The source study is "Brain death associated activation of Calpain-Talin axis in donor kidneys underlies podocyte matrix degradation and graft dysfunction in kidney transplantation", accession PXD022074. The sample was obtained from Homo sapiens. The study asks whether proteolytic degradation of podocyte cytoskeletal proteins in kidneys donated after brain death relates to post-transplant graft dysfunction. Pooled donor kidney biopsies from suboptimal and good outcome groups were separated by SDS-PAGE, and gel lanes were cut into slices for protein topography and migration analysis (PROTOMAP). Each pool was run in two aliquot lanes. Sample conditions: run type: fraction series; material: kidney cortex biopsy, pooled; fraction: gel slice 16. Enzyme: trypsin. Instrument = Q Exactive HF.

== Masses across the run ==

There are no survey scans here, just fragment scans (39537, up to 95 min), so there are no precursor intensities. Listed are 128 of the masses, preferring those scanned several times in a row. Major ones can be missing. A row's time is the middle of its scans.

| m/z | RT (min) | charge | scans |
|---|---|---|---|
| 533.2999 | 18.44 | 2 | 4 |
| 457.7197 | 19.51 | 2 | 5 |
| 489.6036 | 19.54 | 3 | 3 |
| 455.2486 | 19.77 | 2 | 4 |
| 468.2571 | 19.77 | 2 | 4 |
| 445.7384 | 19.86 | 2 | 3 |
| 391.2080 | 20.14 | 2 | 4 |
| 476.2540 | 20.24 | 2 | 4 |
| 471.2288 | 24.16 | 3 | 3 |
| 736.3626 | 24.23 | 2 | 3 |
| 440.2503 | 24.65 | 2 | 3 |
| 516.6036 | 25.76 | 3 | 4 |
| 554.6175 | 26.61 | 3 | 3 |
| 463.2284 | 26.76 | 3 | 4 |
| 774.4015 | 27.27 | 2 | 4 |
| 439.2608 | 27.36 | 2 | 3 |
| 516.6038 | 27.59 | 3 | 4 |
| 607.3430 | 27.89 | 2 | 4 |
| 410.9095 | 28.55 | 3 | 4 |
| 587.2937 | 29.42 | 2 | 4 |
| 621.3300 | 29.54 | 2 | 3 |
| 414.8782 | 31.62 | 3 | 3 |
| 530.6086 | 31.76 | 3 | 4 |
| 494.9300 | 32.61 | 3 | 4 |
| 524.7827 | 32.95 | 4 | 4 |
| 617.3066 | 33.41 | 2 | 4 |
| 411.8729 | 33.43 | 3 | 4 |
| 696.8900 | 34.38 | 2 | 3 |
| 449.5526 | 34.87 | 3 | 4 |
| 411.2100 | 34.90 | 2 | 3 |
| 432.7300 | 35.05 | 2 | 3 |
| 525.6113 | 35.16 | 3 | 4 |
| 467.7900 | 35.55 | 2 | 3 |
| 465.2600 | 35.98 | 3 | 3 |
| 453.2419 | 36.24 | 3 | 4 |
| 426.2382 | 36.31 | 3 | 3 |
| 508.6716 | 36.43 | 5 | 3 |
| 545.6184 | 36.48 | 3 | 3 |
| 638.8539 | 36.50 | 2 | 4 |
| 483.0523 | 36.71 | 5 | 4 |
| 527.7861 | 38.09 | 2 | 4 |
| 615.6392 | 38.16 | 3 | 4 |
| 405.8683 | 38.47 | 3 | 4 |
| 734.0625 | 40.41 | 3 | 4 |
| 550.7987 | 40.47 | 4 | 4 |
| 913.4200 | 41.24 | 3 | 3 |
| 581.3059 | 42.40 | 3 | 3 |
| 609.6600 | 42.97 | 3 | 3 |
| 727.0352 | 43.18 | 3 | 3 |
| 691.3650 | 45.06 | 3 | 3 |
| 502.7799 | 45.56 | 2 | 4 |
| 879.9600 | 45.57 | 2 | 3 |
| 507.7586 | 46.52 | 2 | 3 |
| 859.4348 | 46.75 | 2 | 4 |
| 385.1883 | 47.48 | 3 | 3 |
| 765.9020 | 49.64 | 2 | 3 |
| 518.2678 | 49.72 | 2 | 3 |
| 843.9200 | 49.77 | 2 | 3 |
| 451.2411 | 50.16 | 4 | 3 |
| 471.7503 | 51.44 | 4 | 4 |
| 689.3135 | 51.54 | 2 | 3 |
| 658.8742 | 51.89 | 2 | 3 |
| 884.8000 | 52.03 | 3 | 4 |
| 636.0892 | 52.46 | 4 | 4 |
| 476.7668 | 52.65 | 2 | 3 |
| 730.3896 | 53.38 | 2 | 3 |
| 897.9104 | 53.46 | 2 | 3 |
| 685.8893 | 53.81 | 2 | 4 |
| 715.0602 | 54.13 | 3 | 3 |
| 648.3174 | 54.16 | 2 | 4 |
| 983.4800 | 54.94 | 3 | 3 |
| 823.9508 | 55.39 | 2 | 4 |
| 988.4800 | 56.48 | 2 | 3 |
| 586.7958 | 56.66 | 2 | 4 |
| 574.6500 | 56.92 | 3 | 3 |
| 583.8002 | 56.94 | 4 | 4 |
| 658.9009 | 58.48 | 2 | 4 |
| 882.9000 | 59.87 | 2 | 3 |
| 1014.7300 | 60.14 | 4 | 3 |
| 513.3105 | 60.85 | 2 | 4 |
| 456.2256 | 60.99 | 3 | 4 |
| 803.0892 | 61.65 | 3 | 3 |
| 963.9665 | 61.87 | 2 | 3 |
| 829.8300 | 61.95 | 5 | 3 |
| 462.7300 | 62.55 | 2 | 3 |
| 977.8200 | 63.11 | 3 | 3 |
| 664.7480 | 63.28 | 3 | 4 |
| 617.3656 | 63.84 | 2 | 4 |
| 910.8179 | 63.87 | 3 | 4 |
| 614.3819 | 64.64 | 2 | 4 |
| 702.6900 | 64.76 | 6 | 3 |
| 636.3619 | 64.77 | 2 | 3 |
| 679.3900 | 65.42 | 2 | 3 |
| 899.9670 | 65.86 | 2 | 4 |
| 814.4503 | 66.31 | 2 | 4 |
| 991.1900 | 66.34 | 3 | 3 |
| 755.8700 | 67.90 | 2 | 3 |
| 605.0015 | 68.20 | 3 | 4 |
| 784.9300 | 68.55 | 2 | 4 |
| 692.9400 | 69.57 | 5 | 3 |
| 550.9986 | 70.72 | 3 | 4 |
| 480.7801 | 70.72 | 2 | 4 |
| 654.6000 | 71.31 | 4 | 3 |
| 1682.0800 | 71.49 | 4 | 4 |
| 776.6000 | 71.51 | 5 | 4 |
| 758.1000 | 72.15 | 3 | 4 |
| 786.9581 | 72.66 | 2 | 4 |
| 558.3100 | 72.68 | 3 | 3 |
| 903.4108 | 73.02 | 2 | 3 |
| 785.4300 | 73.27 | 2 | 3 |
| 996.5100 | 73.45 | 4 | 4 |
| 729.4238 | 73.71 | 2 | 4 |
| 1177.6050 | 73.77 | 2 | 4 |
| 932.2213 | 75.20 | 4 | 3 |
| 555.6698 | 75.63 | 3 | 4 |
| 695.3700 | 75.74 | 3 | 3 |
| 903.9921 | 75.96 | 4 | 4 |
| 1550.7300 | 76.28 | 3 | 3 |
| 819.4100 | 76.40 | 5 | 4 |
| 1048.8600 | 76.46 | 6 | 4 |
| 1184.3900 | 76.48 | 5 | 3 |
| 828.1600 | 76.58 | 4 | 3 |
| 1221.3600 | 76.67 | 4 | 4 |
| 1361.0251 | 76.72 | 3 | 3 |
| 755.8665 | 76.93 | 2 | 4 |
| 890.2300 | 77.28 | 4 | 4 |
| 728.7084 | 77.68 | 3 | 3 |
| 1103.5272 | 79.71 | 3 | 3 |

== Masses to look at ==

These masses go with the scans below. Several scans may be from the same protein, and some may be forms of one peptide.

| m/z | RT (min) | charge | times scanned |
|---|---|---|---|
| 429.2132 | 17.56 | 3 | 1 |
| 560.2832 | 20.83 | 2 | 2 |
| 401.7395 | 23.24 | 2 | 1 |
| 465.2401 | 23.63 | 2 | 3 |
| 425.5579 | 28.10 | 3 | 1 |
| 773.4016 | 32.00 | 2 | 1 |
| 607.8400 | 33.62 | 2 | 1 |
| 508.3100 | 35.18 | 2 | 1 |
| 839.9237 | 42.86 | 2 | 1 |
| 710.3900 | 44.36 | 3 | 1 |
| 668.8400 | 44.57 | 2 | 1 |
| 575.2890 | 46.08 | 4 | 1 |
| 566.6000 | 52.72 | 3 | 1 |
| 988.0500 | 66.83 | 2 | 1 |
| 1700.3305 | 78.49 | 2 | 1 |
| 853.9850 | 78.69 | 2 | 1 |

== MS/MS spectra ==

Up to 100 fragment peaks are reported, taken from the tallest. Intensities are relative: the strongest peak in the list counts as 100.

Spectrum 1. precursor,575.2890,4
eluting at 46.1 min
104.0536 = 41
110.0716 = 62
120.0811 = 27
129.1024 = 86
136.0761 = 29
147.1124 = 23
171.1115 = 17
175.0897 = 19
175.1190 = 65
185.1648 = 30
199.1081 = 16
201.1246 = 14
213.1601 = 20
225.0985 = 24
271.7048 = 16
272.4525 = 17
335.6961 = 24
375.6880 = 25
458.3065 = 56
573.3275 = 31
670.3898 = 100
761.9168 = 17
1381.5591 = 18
Peak labels: 175.1190 y1 +R, 458.3065 y4 +AVL, 573.3275 y5 +D, 670.3898 y6 +P, 335.6961 y6 2+, 225.0985 b2 +SH, 171.1115 internal VA, 185.1648 internal LV-CO, 201.1246 internal VT, 213.1601 internal LV, 104.0536 imm M, 110.0716 imm H
Peptide: SHSNKLVTDC[+57.0215]VAAMNPDAVLR, probability 90%

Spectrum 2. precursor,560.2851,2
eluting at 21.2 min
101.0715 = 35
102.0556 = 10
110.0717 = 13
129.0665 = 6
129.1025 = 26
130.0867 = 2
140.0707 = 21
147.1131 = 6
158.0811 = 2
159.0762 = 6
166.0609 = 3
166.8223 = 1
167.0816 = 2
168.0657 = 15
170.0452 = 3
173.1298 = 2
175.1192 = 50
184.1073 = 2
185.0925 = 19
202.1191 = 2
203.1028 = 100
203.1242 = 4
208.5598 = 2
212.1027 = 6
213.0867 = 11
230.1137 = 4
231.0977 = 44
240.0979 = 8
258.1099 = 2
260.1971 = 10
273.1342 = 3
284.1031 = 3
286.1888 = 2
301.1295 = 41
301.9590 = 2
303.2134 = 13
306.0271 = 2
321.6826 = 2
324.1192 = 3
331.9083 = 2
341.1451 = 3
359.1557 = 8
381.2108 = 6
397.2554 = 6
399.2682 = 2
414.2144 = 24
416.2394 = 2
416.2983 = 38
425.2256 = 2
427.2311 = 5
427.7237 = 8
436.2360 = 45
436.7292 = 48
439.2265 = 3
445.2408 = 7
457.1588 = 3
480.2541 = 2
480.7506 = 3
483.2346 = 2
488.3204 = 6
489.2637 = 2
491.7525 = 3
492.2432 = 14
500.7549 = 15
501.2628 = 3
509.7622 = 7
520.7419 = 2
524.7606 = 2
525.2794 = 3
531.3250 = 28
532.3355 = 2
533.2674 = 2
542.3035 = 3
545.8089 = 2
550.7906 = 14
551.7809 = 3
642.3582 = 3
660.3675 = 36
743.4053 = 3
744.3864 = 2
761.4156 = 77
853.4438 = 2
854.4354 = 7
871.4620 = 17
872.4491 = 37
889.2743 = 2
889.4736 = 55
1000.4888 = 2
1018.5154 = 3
Peak labels: 175.1192 y1 +R, 303.2134 y2 +K, 416.2983 y3 +L, 531.3250 y4 +D, 660.3675 y5 +E, 761.4156 y6 +T, 381.2108 y6 2+, 889.4736 y7 +Q, 445.2408 y7 2+, 1018.5154 y8 +E, 509.7622 y8 2+, 231.0977 b2 +TE, 359.1557 b3 +Q, 286.1888 y2-NH3, 399.2682 y3-NH3, 642.3582 y5-H2O, 321.6826 y5-H2O 2+, 743.4053 y6-H2O, 744.3864 y6-NH3, 871.4620 y7-H2O, 872.4491 y7-NH3, 436.2360 y7-H2O 2+, 436.7292 y7-NH3 2+, 500.7549 y8-H2O 2+, 213.0867 b2-H2O, 341.1451 b3-H2O, 203.1028 a2, 202.1191 internal QT-CO, 212.1027 internal QT-H2O, 230.1137 internal QT, 240.0979 internal EQ-H2O, 258.1099 internal EQ, 101.0715 imm Q, 102.0556 imm E
Peptide: TEQTEDLKR, probability 99%

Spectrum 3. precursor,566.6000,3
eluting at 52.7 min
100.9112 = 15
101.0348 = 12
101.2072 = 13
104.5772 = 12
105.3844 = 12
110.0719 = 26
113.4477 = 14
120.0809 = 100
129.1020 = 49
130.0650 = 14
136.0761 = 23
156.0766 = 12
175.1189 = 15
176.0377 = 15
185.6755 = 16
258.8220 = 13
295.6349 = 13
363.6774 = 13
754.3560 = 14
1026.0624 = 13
Peak labels: no ion series assigned
Peptide: unidentified

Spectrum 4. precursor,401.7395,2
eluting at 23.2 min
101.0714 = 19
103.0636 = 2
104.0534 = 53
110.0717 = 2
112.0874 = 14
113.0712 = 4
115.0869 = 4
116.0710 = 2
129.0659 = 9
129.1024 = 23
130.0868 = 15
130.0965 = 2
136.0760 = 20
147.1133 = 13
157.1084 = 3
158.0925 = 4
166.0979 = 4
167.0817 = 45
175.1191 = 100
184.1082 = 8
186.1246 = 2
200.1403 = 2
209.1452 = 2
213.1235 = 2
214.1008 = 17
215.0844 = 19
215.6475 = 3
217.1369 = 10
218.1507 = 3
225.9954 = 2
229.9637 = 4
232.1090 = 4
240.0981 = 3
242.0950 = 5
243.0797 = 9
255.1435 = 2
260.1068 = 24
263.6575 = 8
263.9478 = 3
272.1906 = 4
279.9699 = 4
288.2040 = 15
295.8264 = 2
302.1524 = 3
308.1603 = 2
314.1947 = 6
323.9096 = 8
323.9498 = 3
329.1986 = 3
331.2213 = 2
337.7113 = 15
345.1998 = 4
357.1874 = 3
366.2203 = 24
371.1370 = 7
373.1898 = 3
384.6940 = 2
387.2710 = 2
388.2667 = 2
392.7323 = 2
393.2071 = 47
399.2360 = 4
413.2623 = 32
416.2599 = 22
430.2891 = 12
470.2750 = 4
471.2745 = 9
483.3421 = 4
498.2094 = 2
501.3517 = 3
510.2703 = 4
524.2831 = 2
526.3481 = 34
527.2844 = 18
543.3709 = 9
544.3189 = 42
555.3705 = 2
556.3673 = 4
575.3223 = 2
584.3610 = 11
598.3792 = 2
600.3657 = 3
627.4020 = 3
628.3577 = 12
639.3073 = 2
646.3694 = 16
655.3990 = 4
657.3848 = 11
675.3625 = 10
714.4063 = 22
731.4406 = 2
Peak labels: 175.1191 y1 +R, 331.2213 y2 +R, 430.2891 y3 +V, 543.3709 y4 +I, 272.1906 y4 2+, 337.7113 y5 2+ +M, 731.4406 y6 +G, 366.2203 y6 2+, 129.0659 b2 +AG, 260.1068 b3 +M, 373.1898 b4 +I, 628.3577 b6 +VR, 157.1084 y1-H2O, 158.0925 y1-NH3, 314.1947 y2-NH3, 413.2623 y3-NH3, 526.3481 y4-NH3, 657.3848 y5-NH3, 329.1986 y5-NH3 2+, 714.4063 y6-NH3, 242.0950 b3-H2O, 101.0714 a2, 232.1090 a3, 600.3657 a6, 392.7323 parent-H2O 2+, 302.1524 internal GMI, 104.0534 imm M, 112.0874 imm R-NH3
Peptide: AGMIVRR, probability 99%

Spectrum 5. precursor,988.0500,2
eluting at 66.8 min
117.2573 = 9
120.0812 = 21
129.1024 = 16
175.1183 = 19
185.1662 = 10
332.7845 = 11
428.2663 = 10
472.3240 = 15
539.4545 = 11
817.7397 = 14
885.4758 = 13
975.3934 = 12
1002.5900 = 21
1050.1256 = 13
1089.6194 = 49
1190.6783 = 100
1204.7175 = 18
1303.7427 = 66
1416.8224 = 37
Peak labels: 175.1183 y1 +R, 472.3240 y4 +ALL, 1002.5900 y10, 1089.6194 y11 +S, 1190.6783 y12 +T, 1303.7427 y13 +L, 1416.8224 y14 +L
Peptide: LSADATLLTSGTTATVALLR, probability 90%

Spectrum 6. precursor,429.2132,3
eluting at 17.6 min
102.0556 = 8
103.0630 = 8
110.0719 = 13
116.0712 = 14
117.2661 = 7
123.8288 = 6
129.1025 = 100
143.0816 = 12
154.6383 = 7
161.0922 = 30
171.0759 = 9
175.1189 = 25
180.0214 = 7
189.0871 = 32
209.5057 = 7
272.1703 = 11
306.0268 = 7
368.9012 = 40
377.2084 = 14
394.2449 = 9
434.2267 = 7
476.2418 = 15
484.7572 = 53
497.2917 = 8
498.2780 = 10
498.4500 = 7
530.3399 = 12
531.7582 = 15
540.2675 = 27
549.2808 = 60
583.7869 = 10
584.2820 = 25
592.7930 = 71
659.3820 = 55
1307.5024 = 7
Peak labels: 175.1189 y1 +R, 272.1703 y2 +P, 377.2084 y6 2+, 434.2267 y7 2+ +N, 484.7572 y8 2+ +T, 549.2808 y9 2+ +E, 592.7930 y10 2+ +S, 189.0871 b2 +TS, 497.2917 y4-H2O, 498.2780 y4-NH3, 476.2418 y8-NH3 2+, 540.2675 y9-H2O 2+, 583.7869 y10-H2O 2+, 584.2820 y10-NH3 2+, 171.0759 b2-H2O, 161.0922 a2, 102.0556 imm E, 110.0719 imm H
Peptide: TSETNHTSRPR, probability 99%

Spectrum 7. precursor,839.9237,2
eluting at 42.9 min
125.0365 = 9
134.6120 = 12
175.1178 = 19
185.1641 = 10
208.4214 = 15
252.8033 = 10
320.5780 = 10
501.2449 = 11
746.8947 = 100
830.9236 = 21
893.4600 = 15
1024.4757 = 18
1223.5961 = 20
Peak labels: 175.1178 y1 +R, 893.4600 y8, 1024.4757 y9 +M, 1223.5961 y11 +AQ, 746.8947 y13 2+ +RL, 830.9236 parent-H2O 2+
Peptide: ADRLAQMSIC[+57.0215]SSLAR, probability 90%

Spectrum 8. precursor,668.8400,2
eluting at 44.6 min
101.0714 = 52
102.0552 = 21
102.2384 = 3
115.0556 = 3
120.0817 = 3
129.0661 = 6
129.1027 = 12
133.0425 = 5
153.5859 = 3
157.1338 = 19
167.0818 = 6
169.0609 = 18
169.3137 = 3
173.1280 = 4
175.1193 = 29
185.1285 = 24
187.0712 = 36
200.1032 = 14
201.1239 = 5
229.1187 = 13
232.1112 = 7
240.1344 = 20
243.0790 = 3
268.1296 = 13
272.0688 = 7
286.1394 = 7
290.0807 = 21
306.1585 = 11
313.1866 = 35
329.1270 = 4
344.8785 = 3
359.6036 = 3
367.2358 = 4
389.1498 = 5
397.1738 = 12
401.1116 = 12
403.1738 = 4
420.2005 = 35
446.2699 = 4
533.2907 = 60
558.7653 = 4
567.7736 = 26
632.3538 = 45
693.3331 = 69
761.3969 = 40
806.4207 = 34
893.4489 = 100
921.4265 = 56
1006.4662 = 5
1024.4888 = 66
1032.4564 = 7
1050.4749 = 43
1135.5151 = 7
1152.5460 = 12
Against scan 7, this peptide measures about 342.17 Da lighter. Recurring here: scan 7's y1, y8 and y9.
Peak labels: 175.1193 y1 +R, 446.2699 y4 +SLA, 693.3331 y6 +C[+57.0215]S, 806.4207 y7 +I, 893.4489 y8 +S, 1024.4888 y9 +M, 1152.5460 y10 +Q, 185.1285 b2 +LA, 313.1866 b3 +Q, 1135.5151 y10-NH3, 567.7736 y10-H2O 2+, 157.1338 a2, 173.1280 internal SI-CO, 200.1032 internal AQ, 201.1239 internal SI, 101.0714 imm Q, 133.0425 imm C(cam)
Peptide: LAQMSIC[+57.0215]SSLAR, probability 99%
Further peaks fit a co-eluting peptide: EGVEC[+57.0215]EVINMR [z=2] - 187.0712 b2, 286.1394 b3, 306.1585 y2, 420.2005 y3, 632.3538 y5, 761.3969 y6, 921.4265 y7, 1050.4749 y8

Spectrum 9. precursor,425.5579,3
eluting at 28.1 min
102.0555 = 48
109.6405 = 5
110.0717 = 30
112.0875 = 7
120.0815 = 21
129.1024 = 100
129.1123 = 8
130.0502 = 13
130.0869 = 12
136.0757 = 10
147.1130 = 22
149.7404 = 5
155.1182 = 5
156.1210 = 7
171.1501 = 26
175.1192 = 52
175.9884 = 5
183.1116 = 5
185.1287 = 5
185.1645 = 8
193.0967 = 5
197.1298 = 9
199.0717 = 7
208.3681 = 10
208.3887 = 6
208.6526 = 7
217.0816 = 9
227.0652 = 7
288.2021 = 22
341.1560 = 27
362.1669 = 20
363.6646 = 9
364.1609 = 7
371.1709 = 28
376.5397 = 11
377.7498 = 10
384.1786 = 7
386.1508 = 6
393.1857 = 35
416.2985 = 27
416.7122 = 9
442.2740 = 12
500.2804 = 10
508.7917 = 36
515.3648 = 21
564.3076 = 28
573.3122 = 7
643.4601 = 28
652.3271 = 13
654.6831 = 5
Peak labels: 175.1192 y1 +R, 288.2021 y2 +L, 416.2985 y3 +K, 208.6526 y3 2+, 515.3648 y4 +V, 643.4601 y5 +K, 508.7917 y8 2+ +DEE, 573.3122 y9 2+ +E, 130.0502 b1 +[+42.0106]-S, 377.7498 y6-H2O 2+, 442.2740 y7-H2O 2+, 500.2804 y8-NH3 2+, 564.3076 y9-H2O 2+, 102.0555 a1, 112.0875 imm R-NH3, 129.1123 imm R
Peptide: [+42.0106]-SEDEEKVKLR, probability 99%

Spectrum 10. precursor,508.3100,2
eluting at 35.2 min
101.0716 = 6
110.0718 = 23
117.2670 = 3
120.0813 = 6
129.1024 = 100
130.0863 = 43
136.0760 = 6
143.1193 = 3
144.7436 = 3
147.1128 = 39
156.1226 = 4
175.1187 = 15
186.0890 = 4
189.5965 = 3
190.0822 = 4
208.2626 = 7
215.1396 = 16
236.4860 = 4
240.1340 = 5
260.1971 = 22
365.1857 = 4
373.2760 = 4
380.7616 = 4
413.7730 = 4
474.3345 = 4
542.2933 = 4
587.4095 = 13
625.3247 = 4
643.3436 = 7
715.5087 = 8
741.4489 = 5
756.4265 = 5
Peak labels: 147.1128 y1 +K, 260.1971 y2 +L, 587.4095 y5 +LTL, 715.5087 y6 +K, 542.2933 b5, 643.3436 b6 +T, 756.4265 b7 +L, 129.1024 y1-H2O, 130.0863 y1-NH3, 413.7730 y7-NH3 2+, 625.3247 b6-H2O, 186.0890 internal GQ, 215.1396 internal LT, 101.0716 imm Q
Peptide: DGQKLTLLK, probability 99%

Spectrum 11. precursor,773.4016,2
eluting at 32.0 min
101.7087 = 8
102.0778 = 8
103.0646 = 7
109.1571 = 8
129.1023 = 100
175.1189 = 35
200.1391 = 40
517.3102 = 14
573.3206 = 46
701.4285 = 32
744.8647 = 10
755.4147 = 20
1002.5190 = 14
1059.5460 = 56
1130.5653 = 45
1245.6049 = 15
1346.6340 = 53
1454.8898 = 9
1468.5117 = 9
Peak labels: 175.1189 y1 +R, 517.3102 y4 +LQT, 701.4285 y6 +AI, 1002.5190 y9 +GED, 1059.5460 y10 +G, 1245.6049 y12 +DA, 200.1391 b2 +AK
Peptide: AKTDAGGEDAILQTR, probability 90%

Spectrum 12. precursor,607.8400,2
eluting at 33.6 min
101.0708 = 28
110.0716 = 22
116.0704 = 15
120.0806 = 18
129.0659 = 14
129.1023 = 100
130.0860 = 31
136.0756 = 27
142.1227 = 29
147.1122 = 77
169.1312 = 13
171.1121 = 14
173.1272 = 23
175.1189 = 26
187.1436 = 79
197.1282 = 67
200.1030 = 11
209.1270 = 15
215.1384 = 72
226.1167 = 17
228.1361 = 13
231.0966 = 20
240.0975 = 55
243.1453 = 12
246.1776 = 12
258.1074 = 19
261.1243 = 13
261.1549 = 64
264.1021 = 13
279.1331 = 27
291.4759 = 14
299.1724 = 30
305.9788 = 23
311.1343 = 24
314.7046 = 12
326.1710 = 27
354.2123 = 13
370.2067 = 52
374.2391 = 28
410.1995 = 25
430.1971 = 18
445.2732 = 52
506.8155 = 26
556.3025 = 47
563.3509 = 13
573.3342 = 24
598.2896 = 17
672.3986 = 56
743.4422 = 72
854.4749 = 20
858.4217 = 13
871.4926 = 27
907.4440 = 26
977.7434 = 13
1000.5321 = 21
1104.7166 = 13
Peak labels: 147.1122 y1 +K, 261.1549 y2 +N, 374.2391 y3 +I, 445.2732 y4 +A, 573.3342 y5 +Q, 672.3986 y6 +V, 743.4422 y7 +A, 871.4926 y8 +Q, 1000.5321 y9 +E, 215.1384 b2 +LT, 129.1023 y1-H2O, 130.0860 y1-NH3, 243.1453 y2-H2O, 556.3025 y5-NH3, 854.4749 y8-NH3, 197.1282 b2-H2O, 326.1710 b3-H2O, 187.1436 a2, 171.1121 internal AV, 200.1030 internal QA, 231.0966 internal TE, 240.0975 internal EQ-H2O, 258.1074 internal EQ, 299.1724 internal QAV, 370.2067 internal AVQA, 101.0708 imm Q
Peptide: LTEQAVQAINK, probability 99%

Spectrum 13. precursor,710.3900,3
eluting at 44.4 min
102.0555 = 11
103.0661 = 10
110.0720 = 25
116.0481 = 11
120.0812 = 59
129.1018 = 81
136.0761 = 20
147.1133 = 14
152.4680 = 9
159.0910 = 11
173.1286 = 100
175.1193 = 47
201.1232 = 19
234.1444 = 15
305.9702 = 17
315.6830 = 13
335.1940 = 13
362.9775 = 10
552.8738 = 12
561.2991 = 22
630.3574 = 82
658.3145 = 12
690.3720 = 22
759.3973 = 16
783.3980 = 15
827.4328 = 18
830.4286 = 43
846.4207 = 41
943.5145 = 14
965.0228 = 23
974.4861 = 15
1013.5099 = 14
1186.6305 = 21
Peak labels: 175.1193 y1 +R, 630.3574 y5, 315.6830 y5 2+, 759.3973 y6 +E, 830.4286 y7 +A, 965.0228 y18 2+, 201.1232 b2 +SI, 943.5145 b9, 1186.6305 b12 +SGV, 1013.5099 b10-NH3, 173.1286 a2, 102.0555 imm E
Peptide: SIGDLDLKTSGVIAEPETKR, probability 90%

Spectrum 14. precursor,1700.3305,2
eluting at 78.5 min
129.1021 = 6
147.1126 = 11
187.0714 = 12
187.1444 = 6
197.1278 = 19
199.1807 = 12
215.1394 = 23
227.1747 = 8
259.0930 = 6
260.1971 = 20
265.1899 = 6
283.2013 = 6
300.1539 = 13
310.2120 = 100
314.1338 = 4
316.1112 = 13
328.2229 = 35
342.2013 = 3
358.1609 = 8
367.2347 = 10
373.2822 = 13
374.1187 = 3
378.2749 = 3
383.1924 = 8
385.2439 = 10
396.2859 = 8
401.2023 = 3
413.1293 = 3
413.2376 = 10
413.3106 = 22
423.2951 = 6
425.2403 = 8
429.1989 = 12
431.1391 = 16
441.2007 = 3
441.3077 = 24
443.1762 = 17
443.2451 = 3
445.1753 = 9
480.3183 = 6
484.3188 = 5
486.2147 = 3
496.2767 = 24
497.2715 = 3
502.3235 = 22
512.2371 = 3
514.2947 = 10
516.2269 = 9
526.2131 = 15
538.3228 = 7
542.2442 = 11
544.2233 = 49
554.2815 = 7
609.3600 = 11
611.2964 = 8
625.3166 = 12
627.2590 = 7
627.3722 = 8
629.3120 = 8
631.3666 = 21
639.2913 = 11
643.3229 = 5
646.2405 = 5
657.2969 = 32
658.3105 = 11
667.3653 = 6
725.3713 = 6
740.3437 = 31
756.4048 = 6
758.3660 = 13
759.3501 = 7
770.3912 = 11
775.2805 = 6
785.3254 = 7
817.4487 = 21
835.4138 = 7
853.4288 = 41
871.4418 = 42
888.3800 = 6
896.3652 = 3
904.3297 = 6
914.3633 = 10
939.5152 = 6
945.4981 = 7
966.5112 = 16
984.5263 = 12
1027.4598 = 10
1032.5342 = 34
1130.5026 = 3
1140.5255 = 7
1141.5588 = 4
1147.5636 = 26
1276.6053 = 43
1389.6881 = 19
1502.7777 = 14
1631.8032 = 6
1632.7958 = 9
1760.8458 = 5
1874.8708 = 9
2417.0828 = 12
Peak labels: 147.1126 y1 +K, 260.1971 y2 +L, 373.2822 y3 +I, 502.3235 y4 +E, 631.3666 y5 +E, 817.4487 y6 +W, 945.4981 y7 +Q, 1032.5342 y8 +S, 1147.5636 y9 +D, 1276.6053 y10 +E, 1389.6881 y11 +I, 1502.7777 y12 +L, 1631.8032 y13 +E, 215.1394 b2 +LT, 328.2229 b3 +I, 441.3077 b4 +I, 627.3722 b6 +GE, 871.4418 b8 +ED, 984.5263 b9 +L, 129.1021 y1-H2O, 197.1278 b2-H2O, 310.2120 b3-H2O, 423.2951 b4-H2O, 480.3183 b5-H2O, 609.3600 b6-H2O, 853.4288 b8-H2O, 966.5112 b9-H2O, 187.1444 a2, 413.3106 a4, 187.0714 internal GE, 199.1807 internal II-CO, 227.1747 internal II, 259.0930 internal EE, 300.1539 internal IGE, 314.1338 internal PSE, 316.1112 internal GEE, 358.1609 internal EDL, 374.1187 internal EED, 385.2439 internal TIIG, 413.2376 internal IIGE, 429.1989 internal IGEE, 431.1391 internal GEED, 443.1762 internal PSEE, 445.1753 internal WEE, 542.2442 internal PSEEV, 1632.7958 y13 isotope
Peptide: LTIIGEEDLPSEEVDQELIEDSQWEEILK, probability 99%

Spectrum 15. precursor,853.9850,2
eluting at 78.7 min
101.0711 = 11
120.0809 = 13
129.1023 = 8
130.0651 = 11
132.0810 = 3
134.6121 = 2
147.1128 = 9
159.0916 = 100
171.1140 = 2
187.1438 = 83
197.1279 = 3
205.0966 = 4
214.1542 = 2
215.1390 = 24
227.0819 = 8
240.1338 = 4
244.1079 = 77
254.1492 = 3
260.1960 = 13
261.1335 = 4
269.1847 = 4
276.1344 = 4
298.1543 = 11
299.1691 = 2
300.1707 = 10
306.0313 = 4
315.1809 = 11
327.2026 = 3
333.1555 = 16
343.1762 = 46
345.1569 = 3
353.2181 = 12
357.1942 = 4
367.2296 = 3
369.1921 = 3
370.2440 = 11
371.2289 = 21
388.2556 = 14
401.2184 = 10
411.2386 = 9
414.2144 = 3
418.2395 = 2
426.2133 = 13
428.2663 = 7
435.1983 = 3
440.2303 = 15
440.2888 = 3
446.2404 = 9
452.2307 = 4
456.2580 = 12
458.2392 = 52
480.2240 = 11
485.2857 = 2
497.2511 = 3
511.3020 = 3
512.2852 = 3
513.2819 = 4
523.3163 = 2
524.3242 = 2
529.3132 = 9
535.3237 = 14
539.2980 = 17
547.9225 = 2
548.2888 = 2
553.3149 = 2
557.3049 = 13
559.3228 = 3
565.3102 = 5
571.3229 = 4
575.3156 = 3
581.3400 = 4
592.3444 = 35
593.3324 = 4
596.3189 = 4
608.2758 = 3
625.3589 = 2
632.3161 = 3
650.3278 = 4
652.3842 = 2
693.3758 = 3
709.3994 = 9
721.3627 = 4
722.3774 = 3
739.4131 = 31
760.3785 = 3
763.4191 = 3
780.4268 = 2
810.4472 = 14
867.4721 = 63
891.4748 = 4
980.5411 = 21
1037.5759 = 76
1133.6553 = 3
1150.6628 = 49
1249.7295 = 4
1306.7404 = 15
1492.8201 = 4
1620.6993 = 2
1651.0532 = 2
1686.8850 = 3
Peak labels: 147.1128 y1 +K, 260.1960 y2 +L, 388.2556 y3 +Q, 535.3237 y4 +F, 592.3444 y5 +G, 739.4131 y6 +F, 810.4472 y7 +A, 867.4721 y8 +G, 1037.5759 y10 +GL, 1150.6628 y11 +L, 1249.7295 y12 +V, 1306.7404 y13 +G, 1492.8201 y14 +W, 215.1390 b2 +TI, 401.2184 b3 +W, 458.2392 b4 +G, 557.3049 b5 +V, 129.1023 y1-H2O, 370.2440 y3-H2O, 371.2289 y3-NH3, 575.3156 y5-NH3, 197.1279 b2-H2O, 440.2303 b4-H2O, 539.2980 b5-H2O, 652.3842 b6-H2O, 709.3994 b7-H2O, 187.1438 a2, 529.3132 a5, 171.1140 internal LG, 205.0966 internal FG, 244.1079 internal WG, 276.1344 internal FQ, 299.1691 internal GLGA, 300.1707 internal IW, 327.2026 internal GVLG, 333.1555 internal GFQ, 343.1762 internal WGV, 357.1942 internal IWG, 446.2404 internal GFQL, 456.2580 internal IWGV, 480.2240 internal FGFQ, 101.0711 imm Q, 120.0809 imm F, 159.0916 imm W
Peptide: TIWGVLGLGAFGFQLK, probability 99%

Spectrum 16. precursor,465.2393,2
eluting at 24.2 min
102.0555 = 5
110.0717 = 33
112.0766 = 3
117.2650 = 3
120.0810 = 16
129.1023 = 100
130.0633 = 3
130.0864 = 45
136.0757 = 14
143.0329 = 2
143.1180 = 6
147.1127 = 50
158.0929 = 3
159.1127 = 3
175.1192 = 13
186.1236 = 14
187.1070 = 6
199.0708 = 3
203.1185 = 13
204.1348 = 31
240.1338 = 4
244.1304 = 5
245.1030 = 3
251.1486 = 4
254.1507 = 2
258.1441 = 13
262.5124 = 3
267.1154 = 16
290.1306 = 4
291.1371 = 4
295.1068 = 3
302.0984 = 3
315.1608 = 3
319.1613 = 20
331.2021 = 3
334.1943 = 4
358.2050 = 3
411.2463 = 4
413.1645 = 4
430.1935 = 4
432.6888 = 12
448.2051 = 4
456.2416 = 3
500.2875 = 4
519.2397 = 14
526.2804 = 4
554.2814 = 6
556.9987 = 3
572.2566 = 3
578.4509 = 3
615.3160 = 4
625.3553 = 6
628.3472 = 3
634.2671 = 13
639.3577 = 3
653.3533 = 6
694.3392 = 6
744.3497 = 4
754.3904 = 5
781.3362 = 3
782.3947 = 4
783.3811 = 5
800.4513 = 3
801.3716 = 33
Peak labels: 147.1127 y1 +K, 204.1348 y2 +G, 358.2050 y4 +PG, 615.3160 y7 +AEG, 744.3497 y8 +E, 801.3716 y9 +G, 186.1236 b2 +KG, 315.1608 b3 +E, 572.2566 b6 +AEG, 129.1023 y1-H2O, 130.0864 y1-NH3, 187.1070 y2-NH3, 244.1304 y3-NH3, 456.2416 parent-H2O 2+, 102.0555 imm E
Peptide: KGEAEGPGGK, probability 99%

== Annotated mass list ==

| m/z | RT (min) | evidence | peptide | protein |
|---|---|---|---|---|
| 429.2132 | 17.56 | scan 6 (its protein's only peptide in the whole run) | TSETNHTSRPR | RYBP (rests on one peptide) |
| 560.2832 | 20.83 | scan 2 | TEQTEDLKR | CPPED1 |
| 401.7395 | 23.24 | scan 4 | AGMIVRR | BPNT1 |
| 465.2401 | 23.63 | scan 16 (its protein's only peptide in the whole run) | KGEAEGPGGK | KMT2D (rests on one peptide) |
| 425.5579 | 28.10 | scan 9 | [+42.0106]-SEDEEKVKLR | STX17 |
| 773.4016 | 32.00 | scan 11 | AKTDAGGEDAILQTR | ATG3 |
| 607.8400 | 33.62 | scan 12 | LTEQAVQAINK | CPPED1 |
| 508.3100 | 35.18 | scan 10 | DGQKLTLLK | SLC25A22 |
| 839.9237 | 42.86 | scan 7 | ADRLAQMSIC[+57.0215]SSLAR | BPNT1 |
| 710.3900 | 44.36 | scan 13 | SIGDLDLKTSGVIAEPETKR | PPM1K |
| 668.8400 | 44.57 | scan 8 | LAQMSIC[+57.0215]SSLAR | BPNT1 |
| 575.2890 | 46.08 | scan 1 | SHSNKLVTDC[+57.0215]VAAMNPDAVLR | BPNT1 |
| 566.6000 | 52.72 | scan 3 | unknown | - |
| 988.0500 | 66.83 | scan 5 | LSADATLLTSGTTATVALLR | PPM1K |
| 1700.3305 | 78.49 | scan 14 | LTIIGEEDLPSEEVDQELIEDSQWEEILK | BPNT1 |
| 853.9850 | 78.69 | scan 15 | TIWGVLGLGAFGFQLK | BPNT1 |

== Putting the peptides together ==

- Scans 1, 4, 7, 8, 14 and 15: 6 peptides of 3'(2'),5'-bisphosphate nucleotidase 1 (BPNT1, O95861). These scans cover residues 22-28, 50-64, 69-97, 168-183 and 197-217 of its 308 residues.
- Scans 2 and 12: 2 peptides of Serine/threonine-protein phosphatase CPPED1 (CPPED1, Q9BRF8). These scans cover residues 67-77 and 102-110 of its 314 residues.
- Scans 5 and 13: 2 peptides of Protein phosphatase Mn(2+)-dependent 1K (PPM1K, Q8N3J5). These scans cover residues 177-196 and 263-282 of its 372 residues.